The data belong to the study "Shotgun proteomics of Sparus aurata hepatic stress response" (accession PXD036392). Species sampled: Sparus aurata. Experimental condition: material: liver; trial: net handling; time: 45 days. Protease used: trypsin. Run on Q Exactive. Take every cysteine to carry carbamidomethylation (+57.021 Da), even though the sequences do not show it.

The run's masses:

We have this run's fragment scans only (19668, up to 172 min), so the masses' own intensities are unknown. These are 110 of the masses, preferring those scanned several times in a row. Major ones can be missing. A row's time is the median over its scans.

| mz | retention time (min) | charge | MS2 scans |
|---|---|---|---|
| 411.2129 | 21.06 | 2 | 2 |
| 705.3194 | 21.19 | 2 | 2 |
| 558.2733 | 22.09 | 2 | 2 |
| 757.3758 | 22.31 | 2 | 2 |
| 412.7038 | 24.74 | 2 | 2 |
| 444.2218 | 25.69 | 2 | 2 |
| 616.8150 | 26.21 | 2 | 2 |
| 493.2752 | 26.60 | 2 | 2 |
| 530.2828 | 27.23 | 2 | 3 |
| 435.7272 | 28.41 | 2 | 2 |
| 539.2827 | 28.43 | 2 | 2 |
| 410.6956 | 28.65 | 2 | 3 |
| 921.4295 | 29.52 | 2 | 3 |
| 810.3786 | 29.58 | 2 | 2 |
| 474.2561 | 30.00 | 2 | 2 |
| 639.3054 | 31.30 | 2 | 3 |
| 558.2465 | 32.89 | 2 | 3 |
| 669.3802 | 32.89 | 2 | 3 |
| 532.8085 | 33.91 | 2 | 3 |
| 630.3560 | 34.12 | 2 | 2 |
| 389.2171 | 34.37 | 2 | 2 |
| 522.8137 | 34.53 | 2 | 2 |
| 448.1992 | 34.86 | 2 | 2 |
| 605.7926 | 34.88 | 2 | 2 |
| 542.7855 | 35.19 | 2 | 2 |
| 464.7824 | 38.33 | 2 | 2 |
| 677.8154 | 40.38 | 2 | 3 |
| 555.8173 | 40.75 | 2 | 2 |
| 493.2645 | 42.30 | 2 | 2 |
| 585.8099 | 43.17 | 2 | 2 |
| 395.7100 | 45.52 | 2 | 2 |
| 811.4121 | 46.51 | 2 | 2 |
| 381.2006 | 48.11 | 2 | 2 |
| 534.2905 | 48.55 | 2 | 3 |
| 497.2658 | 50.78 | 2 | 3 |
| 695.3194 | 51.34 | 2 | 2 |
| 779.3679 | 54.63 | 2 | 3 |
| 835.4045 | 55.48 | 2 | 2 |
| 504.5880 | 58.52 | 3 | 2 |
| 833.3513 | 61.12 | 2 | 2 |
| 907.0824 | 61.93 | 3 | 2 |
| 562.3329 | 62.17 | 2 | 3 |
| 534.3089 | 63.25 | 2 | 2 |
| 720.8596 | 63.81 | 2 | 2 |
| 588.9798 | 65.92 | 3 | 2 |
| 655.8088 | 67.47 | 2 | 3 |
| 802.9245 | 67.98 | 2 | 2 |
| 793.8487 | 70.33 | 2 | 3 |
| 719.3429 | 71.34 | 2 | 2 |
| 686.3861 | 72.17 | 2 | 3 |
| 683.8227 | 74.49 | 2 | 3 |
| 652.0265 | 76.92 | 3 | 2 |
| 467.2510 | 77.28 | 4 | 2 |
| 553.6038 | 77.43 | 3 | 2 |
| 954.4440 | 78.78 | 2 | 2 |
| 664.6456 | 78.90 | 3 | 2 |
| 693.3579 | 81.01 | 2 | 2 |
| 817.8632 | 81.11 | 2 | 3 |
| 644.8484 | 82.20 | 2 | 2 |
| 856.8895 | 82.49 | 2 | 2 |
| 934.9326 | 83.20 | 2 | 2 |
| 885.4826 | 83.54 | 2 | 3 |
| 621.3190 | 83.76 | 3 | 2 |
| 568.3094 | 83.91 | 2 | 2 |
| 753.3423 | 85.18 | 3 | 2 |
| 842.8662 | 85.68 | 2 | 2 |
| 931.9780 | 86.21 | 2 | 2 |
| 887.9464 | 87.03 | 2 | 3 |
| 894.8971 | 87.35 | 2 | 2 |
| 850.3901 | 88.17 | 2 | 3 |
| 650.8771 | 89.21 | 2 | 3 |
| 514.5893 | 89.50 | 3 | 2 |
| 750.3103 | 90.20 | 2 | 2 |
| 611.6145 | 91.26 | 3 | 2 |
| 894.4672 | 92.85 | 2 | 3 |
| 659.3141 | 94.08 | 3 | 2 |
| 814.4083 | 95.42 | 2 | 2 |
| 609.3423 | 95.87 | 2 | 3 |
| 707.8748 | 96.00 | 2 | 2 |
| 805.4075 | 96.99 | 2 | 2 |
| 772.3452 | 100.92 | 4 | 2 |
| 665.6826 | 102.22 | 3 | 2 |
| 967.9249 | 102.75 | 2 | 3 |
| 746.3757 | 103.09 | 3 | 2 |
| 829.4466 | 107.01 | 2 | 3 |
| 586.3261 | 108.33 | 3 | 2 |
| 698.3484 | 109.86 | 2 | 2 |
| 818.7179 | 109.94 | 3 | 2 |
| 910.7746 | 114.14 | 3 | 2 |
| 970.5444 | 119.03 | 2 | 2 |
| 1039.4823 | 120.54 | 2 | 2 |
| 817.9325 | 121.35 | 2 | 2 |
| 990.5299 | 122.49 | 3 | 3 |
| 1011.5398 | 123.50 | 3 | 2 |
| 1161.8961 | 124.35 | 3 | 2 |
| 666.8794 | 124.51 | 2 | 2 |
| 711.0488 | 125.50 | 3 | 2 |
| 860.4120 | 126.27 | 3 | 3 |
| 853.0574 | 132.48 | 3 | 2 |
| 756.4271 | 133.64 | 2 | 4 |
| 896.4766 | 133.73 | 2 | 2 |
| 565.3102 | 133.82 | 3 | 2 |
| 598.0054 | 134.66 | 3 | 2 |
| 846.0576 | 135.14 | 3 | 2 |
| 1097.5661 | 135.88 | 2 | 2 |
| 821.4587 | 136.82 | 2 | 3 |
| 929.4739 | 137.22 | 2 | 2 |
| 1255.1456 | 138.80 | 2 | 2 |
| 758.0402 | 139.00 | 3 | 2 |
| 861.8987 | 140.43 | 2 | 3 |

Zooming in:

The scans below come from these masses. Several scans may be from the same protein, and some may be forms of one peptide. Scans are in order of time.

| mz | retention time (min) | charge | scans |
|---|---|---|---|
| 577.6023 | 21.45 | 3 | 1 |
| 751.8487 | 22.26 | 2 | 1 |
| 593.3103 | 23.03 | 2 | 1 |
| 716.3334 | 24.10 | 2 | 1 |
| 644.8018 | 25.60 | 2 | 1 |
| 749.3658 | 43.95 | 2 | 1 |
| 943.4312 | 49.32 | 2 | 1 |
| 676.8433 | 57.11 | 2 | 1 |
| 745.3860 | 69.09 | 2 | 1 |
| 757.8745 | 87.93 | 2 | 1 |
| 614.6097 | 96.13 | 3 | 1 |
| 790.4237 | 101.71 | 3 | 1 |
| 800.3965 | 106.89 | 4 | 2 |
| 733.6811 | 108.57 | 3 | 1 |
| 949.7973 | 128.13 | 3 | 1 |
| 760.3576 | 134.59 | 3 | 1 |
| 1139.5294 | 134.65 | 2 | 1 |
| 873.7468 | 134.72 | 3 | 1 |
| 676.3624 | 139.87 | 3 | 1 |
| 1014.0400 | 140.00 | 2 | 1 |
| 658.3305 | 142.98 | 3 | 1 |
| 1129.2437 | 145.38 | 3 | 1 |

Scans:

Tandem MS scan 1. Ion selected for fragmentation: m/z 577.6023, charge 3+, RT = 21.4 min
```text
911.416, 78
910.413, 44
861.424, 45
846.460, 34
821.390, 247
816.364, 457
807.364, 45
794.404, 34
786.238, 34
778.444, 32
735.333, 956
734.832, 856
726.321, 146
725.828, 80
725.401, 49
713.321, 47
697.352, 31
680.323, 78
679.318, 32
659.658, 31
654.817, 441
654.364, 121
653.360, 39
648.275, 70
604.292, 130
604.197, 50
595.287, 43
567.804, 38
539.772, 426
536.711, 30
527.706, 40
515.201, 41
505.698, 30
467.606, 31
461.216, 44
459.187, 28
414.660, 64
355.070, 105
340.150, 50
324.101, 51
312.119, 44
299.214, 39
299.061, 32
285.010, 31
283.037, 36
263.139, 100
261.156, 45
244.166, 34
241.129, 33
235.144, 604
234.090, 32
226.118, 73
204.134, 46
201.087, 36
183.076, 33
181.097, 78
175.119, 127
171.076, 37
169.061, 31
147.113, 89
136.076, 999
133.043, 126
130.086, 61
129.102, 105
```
Peaks accounted for:
- 175.12: y(1)
- 821.39: y(7)
- 539.77: y(9)^2
- 604.29: y(10)^2
- 654.82: y(11)^2
- 734.83: y(12)^2
- 816.36: y(13)^2
- 263.14: b(2)
- 910.41: b(7)
- 735.33: b(12)^2
- 595.29: y(10)-18^2
- 725.83: y(12)-18^2
- 807.36: y(13)-18^2
- 726.32: b(12)-18^2
- 235.14: a(2)
- 324.10: internal YC
- 133.04: immonium C(cam)
- 136.08: immonium Y
Best hit: VYCTETRPYNQGSR (confidence 99%)
Source protein: Methylthioribose-1-phosphate isomerase (MRI1, A0A671TKU8)

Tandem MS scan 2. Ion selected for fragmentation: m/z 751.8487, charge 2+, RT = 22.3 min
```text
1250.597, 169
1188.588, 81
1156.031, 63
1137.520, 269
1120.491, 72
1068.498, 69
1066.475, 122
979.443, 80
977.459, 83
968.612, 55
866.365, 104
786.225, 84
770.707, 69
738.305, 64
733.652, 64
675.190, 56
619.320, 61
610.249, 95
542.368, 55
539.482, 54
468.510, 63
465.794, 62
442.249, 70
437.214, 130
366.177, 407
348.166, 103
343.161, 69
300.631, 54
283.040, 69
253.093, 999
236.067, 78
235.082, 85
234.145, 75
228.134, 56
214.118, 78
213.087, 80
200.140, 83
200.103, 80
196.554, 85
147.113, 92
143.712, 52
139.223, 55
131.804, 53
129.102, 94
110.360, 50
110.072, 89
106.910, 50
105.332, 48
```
Peaks accounted for:
- 147.11: y(1)
- 234.15: y(2)
- 610.25: y(5)
- 738.31: y(6)
- 866.37: y(7)
- 979.44: y(8)
- 1066.48: y(9)
- 1137.52: y(10)
- 1250.60: y(11)
- 253.09: b(2)
- 366.18: b(3)
- 437.21: b(4)
- 129.10: y(1)-18
- 1120.49: y(10)-17
- 235.08: b(2)-18
- 348.17: b(3)-18
- 619.32: b(6)-18
- 110.07: immonium H
Best hit: DHIASIQQCDTSK (confidence 99%)
Source protein: non-specific serine/threonine protein kinase (TP53RK, A0A671YH52)

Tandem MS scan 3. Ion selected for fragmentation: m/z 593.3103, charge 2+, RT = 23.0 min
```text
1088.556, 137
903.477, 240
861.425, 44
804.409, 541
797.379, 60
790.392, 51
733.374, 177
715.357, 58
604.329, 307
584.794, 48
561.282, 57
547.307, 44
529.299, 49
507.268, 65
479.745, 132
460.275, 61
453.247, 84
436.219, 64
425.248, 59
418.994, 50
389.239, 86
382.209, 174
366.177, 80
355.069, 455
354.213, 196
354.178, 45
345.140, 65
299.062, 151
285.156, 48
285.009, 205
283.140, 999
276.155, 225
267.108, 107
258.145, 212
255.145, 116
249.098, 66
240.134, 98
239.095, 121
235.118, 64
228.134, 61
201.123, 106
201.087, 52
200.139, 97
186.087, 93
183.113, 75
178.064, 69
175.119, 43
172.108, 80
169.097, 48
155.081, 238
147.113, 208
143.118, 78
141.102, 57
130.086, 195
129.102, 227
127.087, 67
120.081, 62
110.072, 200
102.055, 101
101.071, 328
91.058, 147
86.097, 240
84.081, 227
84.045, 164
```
Peaks accounted for:
- 147.11: y(1)
- 276.16: y(2)
- 389.24: y(3)
- 460.28: y(4)
- 547.31: y(5)
- 604.33: y(6)
- 733.37: y(7)
- 804.41: y(8)
- 903.48: y(9)
- 1088.56: y(11)
- 155.08: b(2)
- 283.14: b(3)
- 382.21: b(4)
- 453.25: b(5)
- 797.38: b(9)
- 129.10: y(1)-18
- 130.09: y(1)-17
- 258.15: y(2)-18
- 529.30: y(5)-18
- 715.36: y(7)-18
- 507.27: y(10)-18^2
- 436.22: b(5)-17
- 127.09: a(2)
- 255.15: a(3)
- 354.21: a(4)
- 425.25: a(5)
- 584.79: p-17^2
- 186.09: internal GQ
- 200.14: internal QV-28
- 201.09: internal AE
- 228.13: internal QV
- 285.16: internal GQV
- 345.14: internal AEGS
- 84.05: immonium E-18
- 84.08: immonium K-17
- 86.10: immonium L/I
- 101.07: immonium Q
- 102.06: immonium E
Best hit: PGQVAEGSAIEK (confidence 99%)
Source protein: Thyroid hormone receptor associated protein 3b (thrap3b, A0A671U448)

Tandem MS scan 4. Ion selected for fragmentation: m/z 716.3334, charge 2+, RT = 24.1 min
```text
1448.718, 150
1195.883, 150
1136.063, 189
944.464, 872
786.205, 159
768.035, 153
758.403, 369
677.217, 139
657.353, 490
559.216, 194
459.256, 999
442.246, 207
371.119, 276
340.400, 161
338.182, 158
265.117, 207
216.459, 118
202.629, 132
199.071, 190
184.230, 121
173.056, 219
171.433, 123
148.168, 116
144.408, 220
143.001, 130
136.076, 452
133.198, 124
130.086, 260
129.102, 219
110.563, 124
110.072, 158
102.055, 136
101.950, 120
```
Peaks accounted for:
- 459.26: y(5)
- 657.35: y(7)
- 758.40: y(8)
- 944.46: y(10)
- 173.06: b(2)
- 129.10: y(1)-18
- 130.09: y(1)-17
- 371.12: b(4)-18
- 102.06: immonium E
Best hit: GDESVGETPTPGASK (confidence 90%)
Source protein: Splicing factor 3B subunit 1 (SF3B1, A0A671YK81)

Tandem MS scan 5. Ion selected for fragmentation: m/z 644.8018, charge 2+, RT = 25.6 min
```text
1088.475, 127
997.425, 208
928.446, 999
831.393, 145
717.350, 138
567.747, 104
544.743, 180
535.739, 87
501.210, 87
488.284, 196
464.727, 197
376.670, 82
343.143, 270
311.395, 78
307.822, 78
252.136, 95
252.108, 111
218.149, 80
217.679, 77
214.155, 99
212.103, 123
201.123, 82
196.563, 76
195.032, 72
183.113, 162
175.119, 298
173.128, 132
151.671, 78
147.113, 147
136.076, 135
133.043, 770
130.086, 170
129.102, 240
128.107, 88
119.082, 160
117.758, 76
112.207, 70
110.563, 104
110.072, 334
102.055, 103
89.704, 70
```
Peaks accounted for:
- 175.12: y(1)
- 488.28: y(4)
- 717.35: y(6)
- 831.39: y(7)
- 928.45: y(8)
- 464.73: y(8)^2
- 1088.48: y(9)
- 544.74: y(9)^2
- 201.12: b(2)
- 535.74: y(9)-18^2
- 183.11: b(2)-18
- 343.14: b(3)-18
- 173.13: a(2)
- 212.10: internal PN
- 102.06: immonium E
- 133.04: immonium C(cam)
Best hit: VTCPNNDLAER (confidence 99%)
Source protein: Carboxylic ester hydrolase (LOC115580822, A0A671U5H4)

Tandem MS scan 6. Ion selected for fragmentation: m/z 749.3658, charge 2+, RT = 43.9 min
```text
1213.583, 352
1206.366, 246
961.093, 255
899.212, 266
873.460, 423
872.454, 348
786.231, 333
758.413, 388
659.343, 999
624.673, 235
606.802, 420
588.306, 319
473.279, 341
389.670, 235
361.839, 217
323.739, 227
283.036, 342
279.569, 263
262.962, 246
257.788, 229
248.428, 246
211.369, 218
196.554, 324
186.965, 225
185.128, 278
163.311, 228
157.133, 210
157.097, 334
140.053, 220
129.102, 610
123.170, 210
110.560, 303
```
Peaks accounted for:
- 473.28: y(4)
- 588.31: y(5)
- 659.34: y(6)
- 758.41: y(7)
- 872.45: y(8)
- 606.80: y(11)^2
- 157.10: b(2)
- 129.10: a(2)
Best hit: GVEPDQNVADQVAR (confidence 99%)
Source protein: Torsin (tor1, A0A671WAQ0)

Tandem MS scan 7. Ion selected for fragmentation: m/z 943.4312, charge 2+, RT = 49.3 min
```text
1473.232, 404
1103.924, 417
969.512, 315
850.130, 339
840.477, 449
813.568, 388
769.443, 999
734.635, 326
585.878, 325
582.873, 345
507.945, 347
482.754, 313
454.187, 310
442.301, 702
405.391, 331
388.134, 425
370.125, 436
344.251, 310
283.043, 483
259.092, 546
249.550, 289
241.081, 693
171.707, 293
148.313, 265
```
Peaks accounted for:
- 442.30: y(4)
- 769.44: y(7)
- 840.48: y(8)
- 259.09: b(2)
- 388.13: b(3)
- 241.08: b(2)-18
- 370.13: b(3)-18
Best hit: EEEEEEAAEAPETPVVK (confidence 90%)
Source protein: Nucleolar protein 58 (NOP58, A0A671Z2C6)

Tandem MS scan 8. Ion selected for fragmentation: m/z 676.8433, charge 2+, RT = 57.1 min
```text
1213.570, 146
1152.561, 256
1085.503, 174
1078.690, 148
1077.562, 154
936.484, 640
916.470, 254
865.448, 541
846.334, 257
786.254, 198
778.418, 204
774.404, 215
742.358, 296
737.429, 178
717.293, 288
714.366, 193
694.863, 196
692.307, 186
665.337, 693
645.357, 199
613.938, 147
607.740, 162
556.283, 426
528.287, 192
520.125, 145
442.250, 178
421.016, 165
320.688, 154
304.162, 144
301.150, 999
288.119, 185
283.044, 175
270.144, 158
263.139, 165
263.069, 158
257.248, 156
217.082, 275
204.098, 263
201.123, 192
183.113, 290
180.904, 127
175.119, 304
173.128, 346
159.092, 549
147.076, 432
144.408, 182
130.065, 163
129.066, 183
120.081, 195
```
Peaks accounted for:
- 175.12: y(1)
- 665.34: y(5)
- 778.42: y(6)
- 865.45: y(7)
- 936.48: y(8)
- 1152.56: y(10)
- 201.12: b(2)
- 183.11: b(2)-18
- 270.14: b(3)-18
- 173.13: a(2)
- 288.12: internal SEA
Best hit: LSSEASLNNYVR (confidence 99%)
Source protein: pancreatic elastase (CELA1, A0A671UDQ0)

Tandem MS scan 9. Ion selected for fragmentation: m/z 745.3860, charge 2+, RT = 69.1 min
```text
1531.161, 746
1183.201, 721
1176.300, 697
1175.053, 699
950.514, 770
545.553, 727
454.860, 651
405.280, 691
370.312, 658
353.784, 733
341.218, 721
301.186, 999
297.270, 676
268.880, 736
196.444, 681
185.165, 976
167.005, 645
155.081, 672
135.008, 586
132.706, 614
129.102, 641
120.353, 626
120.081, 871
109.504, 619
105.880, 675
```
Peaks accounted for:
- 341.22: y(3)
- 301.19: b(3)
- 129.10: y(1)-18
Best hit: KTAVTNQEYNPPK (confidence 60%)
Source protein: Chromobox homolog 2 (Drosophila Pc class) (CBX2, A0A671X5A2), if the peptide is right

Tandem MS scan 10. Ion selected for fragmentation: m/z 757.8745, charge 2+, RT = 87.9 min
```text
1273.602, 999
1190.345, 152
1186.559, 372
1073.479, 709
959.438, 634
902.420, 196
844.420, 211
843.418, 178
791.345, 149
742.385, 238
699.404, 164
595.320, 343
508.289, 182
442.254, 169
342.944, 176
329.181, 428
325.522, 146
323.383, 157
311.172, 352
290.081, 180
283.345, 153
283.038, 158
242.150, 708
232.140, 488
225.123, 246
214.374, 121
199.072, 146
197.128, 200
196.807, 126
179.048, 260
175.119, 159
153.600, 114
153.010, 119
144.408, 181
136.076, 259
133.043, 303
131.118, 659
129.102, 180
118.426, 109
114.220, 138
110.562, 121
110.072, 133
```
Peaks accounted for:
- 175.12: y(1)
- 232.14: y(2)
- 508.29: y(4)
- 595.32: y(5)
- 742.39: y(6)
- 902.42: y(7)
- 959.44: y(8)
- 1073.48: y(9)
- 1186.56: y(10)
- 1273.60: y(11)
- 242.15: b(2)
- 329.18: b(3)
- 225.12: b(2)-17
- 311.17: b(3)-18
- 133.04: immonium C(cam)
- 136.08: immonium Y
Best hit: IQSLNGCFSYIGR (confidence 99%)
Source protein: Metalloendopeptidase (LOC115586110, A0A671XG76)

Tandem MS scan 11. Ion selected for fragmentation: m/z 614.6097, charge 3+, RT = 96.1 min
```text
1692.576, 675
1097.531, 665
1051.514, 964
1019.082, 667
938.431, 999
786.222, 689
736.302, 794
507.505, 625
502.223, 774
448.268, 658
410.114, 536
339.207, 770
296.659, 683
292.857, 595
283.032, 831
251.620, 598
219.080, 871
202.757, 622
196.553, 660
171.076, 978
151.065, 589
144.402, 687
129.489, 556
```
Peaks accounted for:
- 502.22: y(4)
- 251.62: y(4)^2
- 938.43: y(8)
- 1051.51: y(9)
- 219.08: a(2)
Best hit: DMAQDMVIGELHPDDR (confidence 60%)
Source protein: Cytochrome b5 (CYB5A, A0A671WSG7), if the peptide is right

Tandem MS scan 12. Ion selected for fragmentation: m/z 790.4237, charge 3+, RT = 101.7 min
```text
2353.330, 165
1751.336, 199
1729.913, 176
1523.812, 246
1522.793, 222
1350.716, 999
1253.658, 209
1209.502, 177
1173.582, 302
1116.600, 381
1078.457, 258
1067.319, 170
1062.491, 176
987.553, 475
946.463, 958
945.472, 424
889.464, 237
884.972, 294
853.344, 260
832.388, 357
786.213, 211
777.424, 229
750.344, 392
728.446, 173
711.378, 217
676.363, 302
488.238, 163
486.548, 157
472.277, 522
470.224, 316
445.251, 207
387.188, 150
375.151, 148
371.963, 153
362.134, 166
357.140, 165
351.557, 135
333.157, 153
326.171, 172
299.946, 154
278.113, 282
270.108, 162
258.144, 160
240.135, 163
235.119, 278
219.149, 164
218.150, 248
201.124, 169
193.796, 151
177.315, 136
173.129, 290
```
Peaks accounted for:
- 445.25: y(4)
- 728.45: y(7)
- 987.55: y(10)
- 1350.72: y(13)
- 711.38: y(14)^2
- 1522.79: y(15)
- 884.97: y(17)^2
- 201.12: b(2)
- 258.14: b(3)
- 387.19: b(4)
- 488.24: b(5)
- 1116.60: b(11)
- 1253.66: b(12)
- 240.14: b(3)-18
- 470.22: b(5)-18
- 173.13: a(2)
- 375.15: internal SGET
Best hit: ISGETIFVTAPHEATSGIIGVNR (confidence 99%)
Source protein: Clathrin heavy chain (cltca, A0A671V0B5)
Likely also present: GGYMEVINMDPEVK (2+, m/z 791.37): b(3) 278.11, y(4) 472.28, y(7) 832.39, y(8) 945.47, y(10) 1173.58

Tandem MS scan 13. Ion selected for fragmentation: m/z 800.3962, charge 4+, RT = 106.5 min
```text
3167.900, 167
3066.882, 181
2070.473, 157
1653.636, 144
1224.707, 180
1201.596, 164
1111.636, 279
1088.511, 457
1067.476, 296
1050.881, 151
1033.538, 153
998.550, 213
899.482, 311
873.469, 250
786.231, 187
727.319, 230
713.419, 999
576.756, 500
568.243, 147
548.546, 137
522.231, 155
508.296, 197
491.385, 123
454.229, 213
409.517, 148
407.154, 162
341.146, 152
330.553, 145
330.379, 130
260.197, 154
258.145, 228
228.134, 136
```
Peaks accounted for:
- 260.20: y(2)
- 713.42: y(6)
- 899.48: y(8)
- 998.55: y(9)
- 1111.64: y(10)
- 873.47: y(16)^2
- 258.15: b(3)
- 576.76: b(10)^2
- 727.32: b(13)^2
- 568.24: b(10)-17^2
- 228.13: internal NL
- 341.15: internal PEN
- 454.23: internal PENL
- 522.23: internal PGEHT
Best hit: TGVIDHHNYDVSDPGEHTLIVADPENLLK (confidence 90%)
Source protein: Dolichyl-diphosphooligosaccharide--protein glycosyltransferase 48 kDa subunit (DDOST, A0A671URB6)

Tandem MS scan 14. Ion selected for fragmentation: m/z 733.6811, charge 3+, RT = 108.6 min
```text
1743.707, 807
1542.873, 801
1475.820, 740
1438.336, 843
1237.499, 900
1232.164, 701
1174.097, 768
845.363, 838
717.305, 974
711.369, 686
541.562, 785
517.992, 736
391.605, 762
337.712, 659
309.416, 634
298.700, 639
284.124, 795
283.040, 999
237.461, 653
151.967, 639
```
Peaks accounted for: no ion series assigned
Best hit: unknown

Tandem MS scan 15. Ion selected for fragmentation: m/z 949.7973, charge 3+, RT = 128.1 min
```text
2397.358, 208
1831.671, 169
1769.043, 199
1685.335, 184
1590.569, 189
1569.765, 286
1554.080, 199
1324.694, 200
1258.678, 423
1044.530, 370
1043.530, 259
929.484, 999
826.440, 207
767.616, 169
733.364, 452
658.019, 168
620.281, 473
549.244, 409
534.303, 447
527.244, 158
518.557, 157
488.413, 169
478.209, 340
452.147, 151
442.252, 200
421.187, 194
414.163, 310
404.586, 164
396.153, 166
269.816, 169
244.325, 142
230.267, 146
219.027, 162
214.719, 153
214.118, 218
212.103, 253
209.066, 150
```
Peaks accounted for:
- 421.19: y(3)
- 478.21: y(4)
- 549.24: y(5)
- 620.28: y(6)
- 733.36: y(7)
- 929.48: y(9)
- 1043.53: y(10)
- 1569.77: y(15)
- 214.12: b(2)
- 826.44: b(9)
- 212.10: internal PN
- 414.16: internal PNSD
- 527.24: internal PNSDL
Best hit: NVASLGGNIMSAYPNSDLNPVLAAGNCK (confidence 90%)
Source protein: Xanthine dehydrogenase/oxidase (LOC115577014, A0A671YSL1)

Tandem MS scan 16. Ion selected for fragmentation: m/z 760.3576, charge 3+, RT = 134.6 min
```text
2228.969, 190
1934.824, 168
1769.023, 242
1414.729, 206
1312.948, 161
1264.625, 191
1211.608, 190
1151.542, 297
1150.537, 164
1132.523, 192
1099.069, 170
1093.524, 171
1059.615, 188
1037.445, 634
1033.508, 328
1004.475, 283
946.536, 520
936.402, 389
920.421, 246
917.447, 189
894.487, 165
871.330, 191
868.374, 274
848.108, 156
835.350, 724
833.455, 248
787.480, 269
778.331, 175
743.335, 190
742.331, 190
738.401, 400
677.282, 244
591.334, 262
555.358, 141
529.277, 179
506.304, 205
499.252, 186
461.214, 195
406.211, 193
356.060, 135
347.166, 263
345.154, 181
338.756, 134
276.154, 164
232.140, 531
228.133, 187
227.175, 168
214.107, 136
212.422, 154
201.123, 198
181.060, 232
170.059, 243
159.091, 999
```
Peaks accounted for:
- 232.14: y(2)
- 347.17: y(3)
- 677.28: y(6)
- 778.33: y(7)
- 835.35: y(8)
- 936.40: y(9)
- 1037.45: y(10)
- 1150.54: y(11)
- 742.33: b(7)
- 1132.52: y(11)-18
- 499.25: internal PSTNV
- 159.09: immonium W
- 743.34: b(7)+i
- 1151.54: y(11)+i
Best hit: QDPSTNVWSLITTGTTNDDGR with an M+1 precursor (confidence 90%)
Source protein: 5-hydroxyisourate hydrolase (LOC115580264, A0A671UUY3)

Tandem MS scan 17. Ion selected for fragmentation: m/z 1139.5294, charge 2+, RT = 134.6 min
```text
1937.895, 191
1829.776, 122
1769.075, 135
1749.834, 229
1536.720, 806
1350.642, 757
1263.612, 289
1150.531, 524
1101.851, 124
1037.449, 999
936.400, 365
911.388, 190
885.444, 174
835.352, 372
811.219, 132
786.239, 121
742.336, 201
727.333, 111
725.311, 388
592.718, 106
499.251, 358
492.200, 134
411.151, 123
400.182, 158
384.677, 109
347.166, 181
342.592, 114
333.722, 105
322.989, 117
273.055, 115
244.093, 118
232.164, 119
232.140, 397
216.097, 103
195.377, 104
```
Peaks accounted for:
- 232.14: y(2)
- 347.17: y(3)
- 835.35: y(8)
- 936.40: y(9)
- 1037.45: y(10)
- 1150.53: y(11)
- 1263.61: y(12)
- 1350.64: y(13)
- 1536.72: y(14)
- 1749.83: y(16)
- 1937.90: y(18)
- 244.09: b(2)
- 742.34: b(7)
- 411.15: b(4)-17
- 725.31: b(7)-17
- 911.39: b(8)-17
- 216.10: a(2)
- 400.18: internal PSTN
- 499.25: internal PSTNV
Best hit: QDPSTNVWSLITTGTTNDDGR (confidence 99%)
Source protein: 5-hydroxyisourate hydrolase (LOC115580264, A0A671UUY3)

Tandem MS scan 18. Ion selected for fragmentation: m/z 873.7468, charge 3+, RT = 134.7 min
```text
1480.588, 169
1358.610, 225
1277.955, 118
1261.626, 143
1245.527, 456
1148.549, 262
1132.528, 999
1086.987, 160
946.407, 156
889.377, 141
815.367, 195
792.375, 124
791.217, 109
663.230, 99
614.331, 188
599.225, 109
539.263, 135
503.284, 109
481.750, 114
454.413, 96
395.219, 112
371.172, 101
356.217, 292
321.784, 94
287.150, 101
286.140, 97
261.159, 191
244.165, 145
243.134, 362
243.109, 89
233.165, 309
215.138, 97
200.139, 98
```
Peaks accounted for:
- 815.37: y(6)
- 946.41: y(7)
- 1245.53: y(10)
- 1358.61: y(11)
- 792.38: b(7)
- 481.75: b(9)^2
- 539.26: b(10)^2
- 1148.55: b(11)
- 1261.63: b(12)
- 200.14: a(2)
- 286.14: internal VAD
Best hit: NLMHAPQVADAILGNQMFTNYDR (confidence 90%)
Source protein: Clathrin heavy chain (cltca, A0A671V0B5)

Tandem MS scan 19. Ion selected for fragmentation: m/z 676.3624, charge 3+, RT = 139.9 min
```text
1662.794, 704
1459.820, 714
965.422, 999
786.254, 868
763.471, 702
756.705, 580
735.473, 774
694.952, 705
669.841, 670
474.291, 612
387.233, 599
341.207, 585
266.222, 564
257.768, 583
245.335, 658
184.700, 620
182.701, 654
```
Peaks accounted for:
- 474.29: y(4)
- 965.42: y(8)
- 735.47: b(8)
Best hit: LPVVVGGLLDVDCSEDVIK (confidence 60%)
Source protein: Clathrin heavy chain (cltca, A0A671V0B5), if the peptide is right

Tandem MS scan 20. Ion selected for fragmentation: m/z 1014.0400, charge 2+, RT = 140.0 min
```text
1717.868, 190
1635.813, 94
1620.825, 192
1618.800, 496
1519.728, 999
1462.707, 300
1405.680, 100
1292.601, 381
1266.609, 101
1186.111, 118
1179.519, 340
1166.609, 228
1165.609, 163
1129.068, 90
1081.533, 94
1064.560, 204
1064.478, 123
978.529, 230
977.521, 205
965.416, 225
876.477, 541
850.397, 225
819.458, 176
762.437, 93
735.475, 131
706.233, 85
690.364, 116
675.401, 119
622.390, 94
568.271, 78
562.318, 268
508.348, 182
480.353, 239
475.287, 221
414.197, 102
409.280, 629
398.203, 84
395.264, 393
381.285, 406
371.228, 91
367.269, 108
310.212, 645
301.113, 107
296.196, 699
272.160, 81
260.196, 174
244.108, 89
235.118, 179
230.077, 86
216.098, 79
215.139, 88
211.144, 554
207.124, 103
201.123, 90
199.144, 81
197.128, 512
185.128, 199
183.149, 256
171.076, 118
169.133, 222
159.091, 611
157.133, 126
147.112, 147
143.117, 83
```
Peaks accounted for:
- 147.11: y(1)
- 260.20: y(2)
- 690.36: y(6)
- 850.40: y(7)
- 965.42: y(8)
- 1179.52: y(10)
- 1292.60: y(11)
- 1405.68: y(12)
- 1462.71: y(13)
- 1519.73: y(14)
- 1618.80: y(15)
- 1717.87: y(16)
- 211.14: b(2)
- 310.21: b(3)
- 409.28: b(4)
- 508.35: b(5)
- 622.39: b(7)
- 735.48: b(8)
- 183.15: a(2)
- 381.29: a(4)
- 480.35: a(5)
- 169.13: internal PV-28
- 197.13: internal PV
- 199.14: internal VV
- 296.20: internal PVV
- 395.26: internal PVVV
Best hit: LPVVVGGLLDVDCSEDVIK (confidence 99%)
Source protein: Clathrin heavy chain (cltca, A0A671V0B5)

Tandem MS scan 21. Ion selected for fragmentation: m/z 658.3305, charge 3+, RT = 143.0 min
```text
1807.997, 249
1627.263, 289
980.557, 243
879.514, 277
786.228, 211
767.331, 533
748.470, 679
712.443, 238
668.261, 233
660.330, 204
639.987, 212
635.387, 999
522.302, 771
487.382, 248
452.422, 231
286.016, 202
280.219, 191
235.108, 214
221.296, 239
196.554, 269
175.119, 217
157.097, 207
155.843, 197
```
Peaks accounted for:
- 175.12: y(1)
- 522.30: y(4)
- 635.39: y(5)
- 748.47: y(6)
- 879.51: y(7)
- 980.56: y(8)
- 767.33: b(7)
- 235.11: internal SF
Best hit: VTENHADPETMLLSFLR (confidence 90%)
Source protein: Xanthine dehydrogenase/oxidase (LOC115577014, A0A671YSL1)

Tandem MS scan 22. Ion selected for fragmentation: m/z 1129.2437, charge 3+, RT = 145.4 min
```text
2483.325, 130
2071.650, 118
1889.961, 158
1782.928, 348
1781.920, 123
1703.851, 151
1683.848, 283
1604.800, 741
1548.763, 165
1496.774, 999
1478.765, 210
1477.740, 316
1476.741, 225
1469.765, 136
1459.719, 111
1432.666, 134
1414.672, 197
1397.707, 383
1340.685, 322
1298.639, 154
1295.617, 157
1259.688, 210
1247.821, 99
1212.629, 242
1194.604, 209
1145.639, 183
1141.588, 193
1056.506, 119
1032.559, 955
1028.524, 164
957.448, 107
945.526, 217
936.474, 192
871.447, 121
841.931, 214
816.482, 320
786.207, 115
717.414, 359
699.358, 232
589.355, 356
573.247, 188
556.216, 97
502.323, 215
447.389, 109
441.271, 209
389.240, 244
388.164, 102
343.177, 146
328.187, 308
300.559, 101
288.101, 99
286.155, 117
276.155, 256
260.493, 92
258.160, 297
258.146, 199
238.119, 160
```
Peaks accounted for:
- 276.16: y(2)
- 389.24: y(3)
- 502.32: y(4)
- 589.36: y(5)
- 717.41: y(6)
- 816.48: y(7)
- 945.53: y(8)
- 1032.56: y(9)
- 1145.64: y(10)
- 1259.69: y(11)
- 1476.74: y(13)
- 1604.80: y(15)
- 1703.85: y(16)
- 328.19: b(3)
- 441.27: b(4)
- 1141.59: b(10)
- 1212.63: b(11)
- 1340.69: b(12)
- 1397.71: b(13)
- 699.36: b(13)^2
- 1496.77: b(14)
- 841.93: b(15)^2
- 1781.92: b(16)
- 258.15: y(2)-18
- 1459.72: y(13)-17
- 936.47: y(17)-18^2
- 1478.77: b(14)-18
- 258.16: internal VW-28
- 286.16: internal VW
- 343.18: internal GVW
- 388.16: internal CNL
- 1477.74: y(13)+i
Best hit: VVELFDVTHTAQGVWVGAGCNLSEVQSLLEK (confidence 99%)
Source protein: Xanthine dehydrogenase/oxidase (LOC115577014, A0A671YSL1)

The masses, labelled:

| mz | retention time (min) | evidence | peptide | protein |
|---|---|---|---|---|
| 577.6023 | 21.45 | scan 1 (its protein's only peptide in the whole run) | VYCTETRPYNQGSR | MRI1 (rests on one peptide) |
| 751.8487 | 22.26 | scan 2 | DHIASIQQCDTSK | TP53RK |
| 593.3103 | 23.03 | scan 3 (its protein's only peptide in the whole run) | PGQVAEGSAIEK | thrap3b (rests on one peptide) |
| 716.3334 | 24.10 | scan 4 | GDESVGETPTPGASK | SF3B1 |
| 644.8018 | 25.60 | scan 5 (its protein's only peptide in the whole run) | VTCPNNDLAER | Carboxylic ester hydrolase (A0A671U5H4) (rests on one peptide) |
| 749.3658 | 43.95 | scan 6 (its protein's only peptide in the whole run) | GVEPDQNVADQVAR | tor1 (rests on one peptide) |
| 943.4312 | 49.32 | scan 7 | EEEEEEAAEAPETPVVK | NOP58 |
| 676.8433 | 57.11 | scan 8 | LSSEASLNNYVR | CELA1 |
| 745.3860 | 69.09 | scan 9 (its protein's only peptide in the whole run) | KTAVTNQEYNPPK (uncertain) | CBX2, if the peptide is right (rests on one peptide) |
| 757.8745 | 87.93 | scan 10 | IQSLNGCFSYIGR | Metalloendopeptidase (A0A671XG76) |
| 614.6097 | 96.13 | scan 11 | DMAQDMVIGELHPDDR (uncertain) | CYB5A, if the peptide is right |
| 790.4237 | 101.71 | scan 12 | ISGETIFVTAPHEATSGIIGVNR | cltca |
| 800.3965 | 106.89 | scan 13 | TGVIDHHNYDVSDPGEHTLIVADPENLLK | DDOST |
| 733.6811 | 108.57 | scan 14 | unassigned | - |
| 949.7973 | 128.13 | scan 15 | NVASLGGNIMSAYPNSDLNPVLAAGNCK | Xanthine dehydrogenase/oxidase (A0A671YSL1) |
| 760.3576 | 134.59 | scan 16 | QDPSTNVWSLITTGTTNDDGR with an M+1 precursor | 5-hydroxyisourate hydrolase (A0A671UUY3) |
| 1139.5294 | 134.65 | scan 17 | QDPSTNVWSLITTGTTNDDGR | 5-hydroxyisourate hydrolase (A0A671UUY3) |
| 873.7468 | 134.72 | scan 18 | NLMHAPQVADAILGNQMFTNYDR | cltca |
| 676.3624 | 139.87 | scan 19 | LPVVVGGLLDVDCSEDVIK (uncertain) | cltca, if the peptide is right |
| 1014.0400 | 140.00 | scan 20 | LPVVVGGLLDVDCSEDVIK | cltca |
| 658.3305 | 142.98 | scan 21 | VTENHADPETMLLSFLR | Xanthine dehydrogenase/oxidase (A0A671YSL1) |
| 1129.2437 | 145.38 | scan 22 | VVELFDVTHTAQGVWVGAGCNLSEVQSLLEK | Xanthine dehydrogenase/oxidase (A0A671YSL1) |

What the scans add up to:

- Scans 12, 18 and 20: 3 peptides of Clathrin heavy chain (cltca, A0A671V0B5). These scans cover residues 299-321, 589-611 and 817-835 of its 1690 residues. Scan 19 may belong here too.
- Scans 15, 21 and 22: 3 peptides of Xanthine dehydrogenase/oxidase (LOC115577014, A0A671YSL1). These scans cover residues 9-25, 280-310 and 340-367 of its 1330 residues.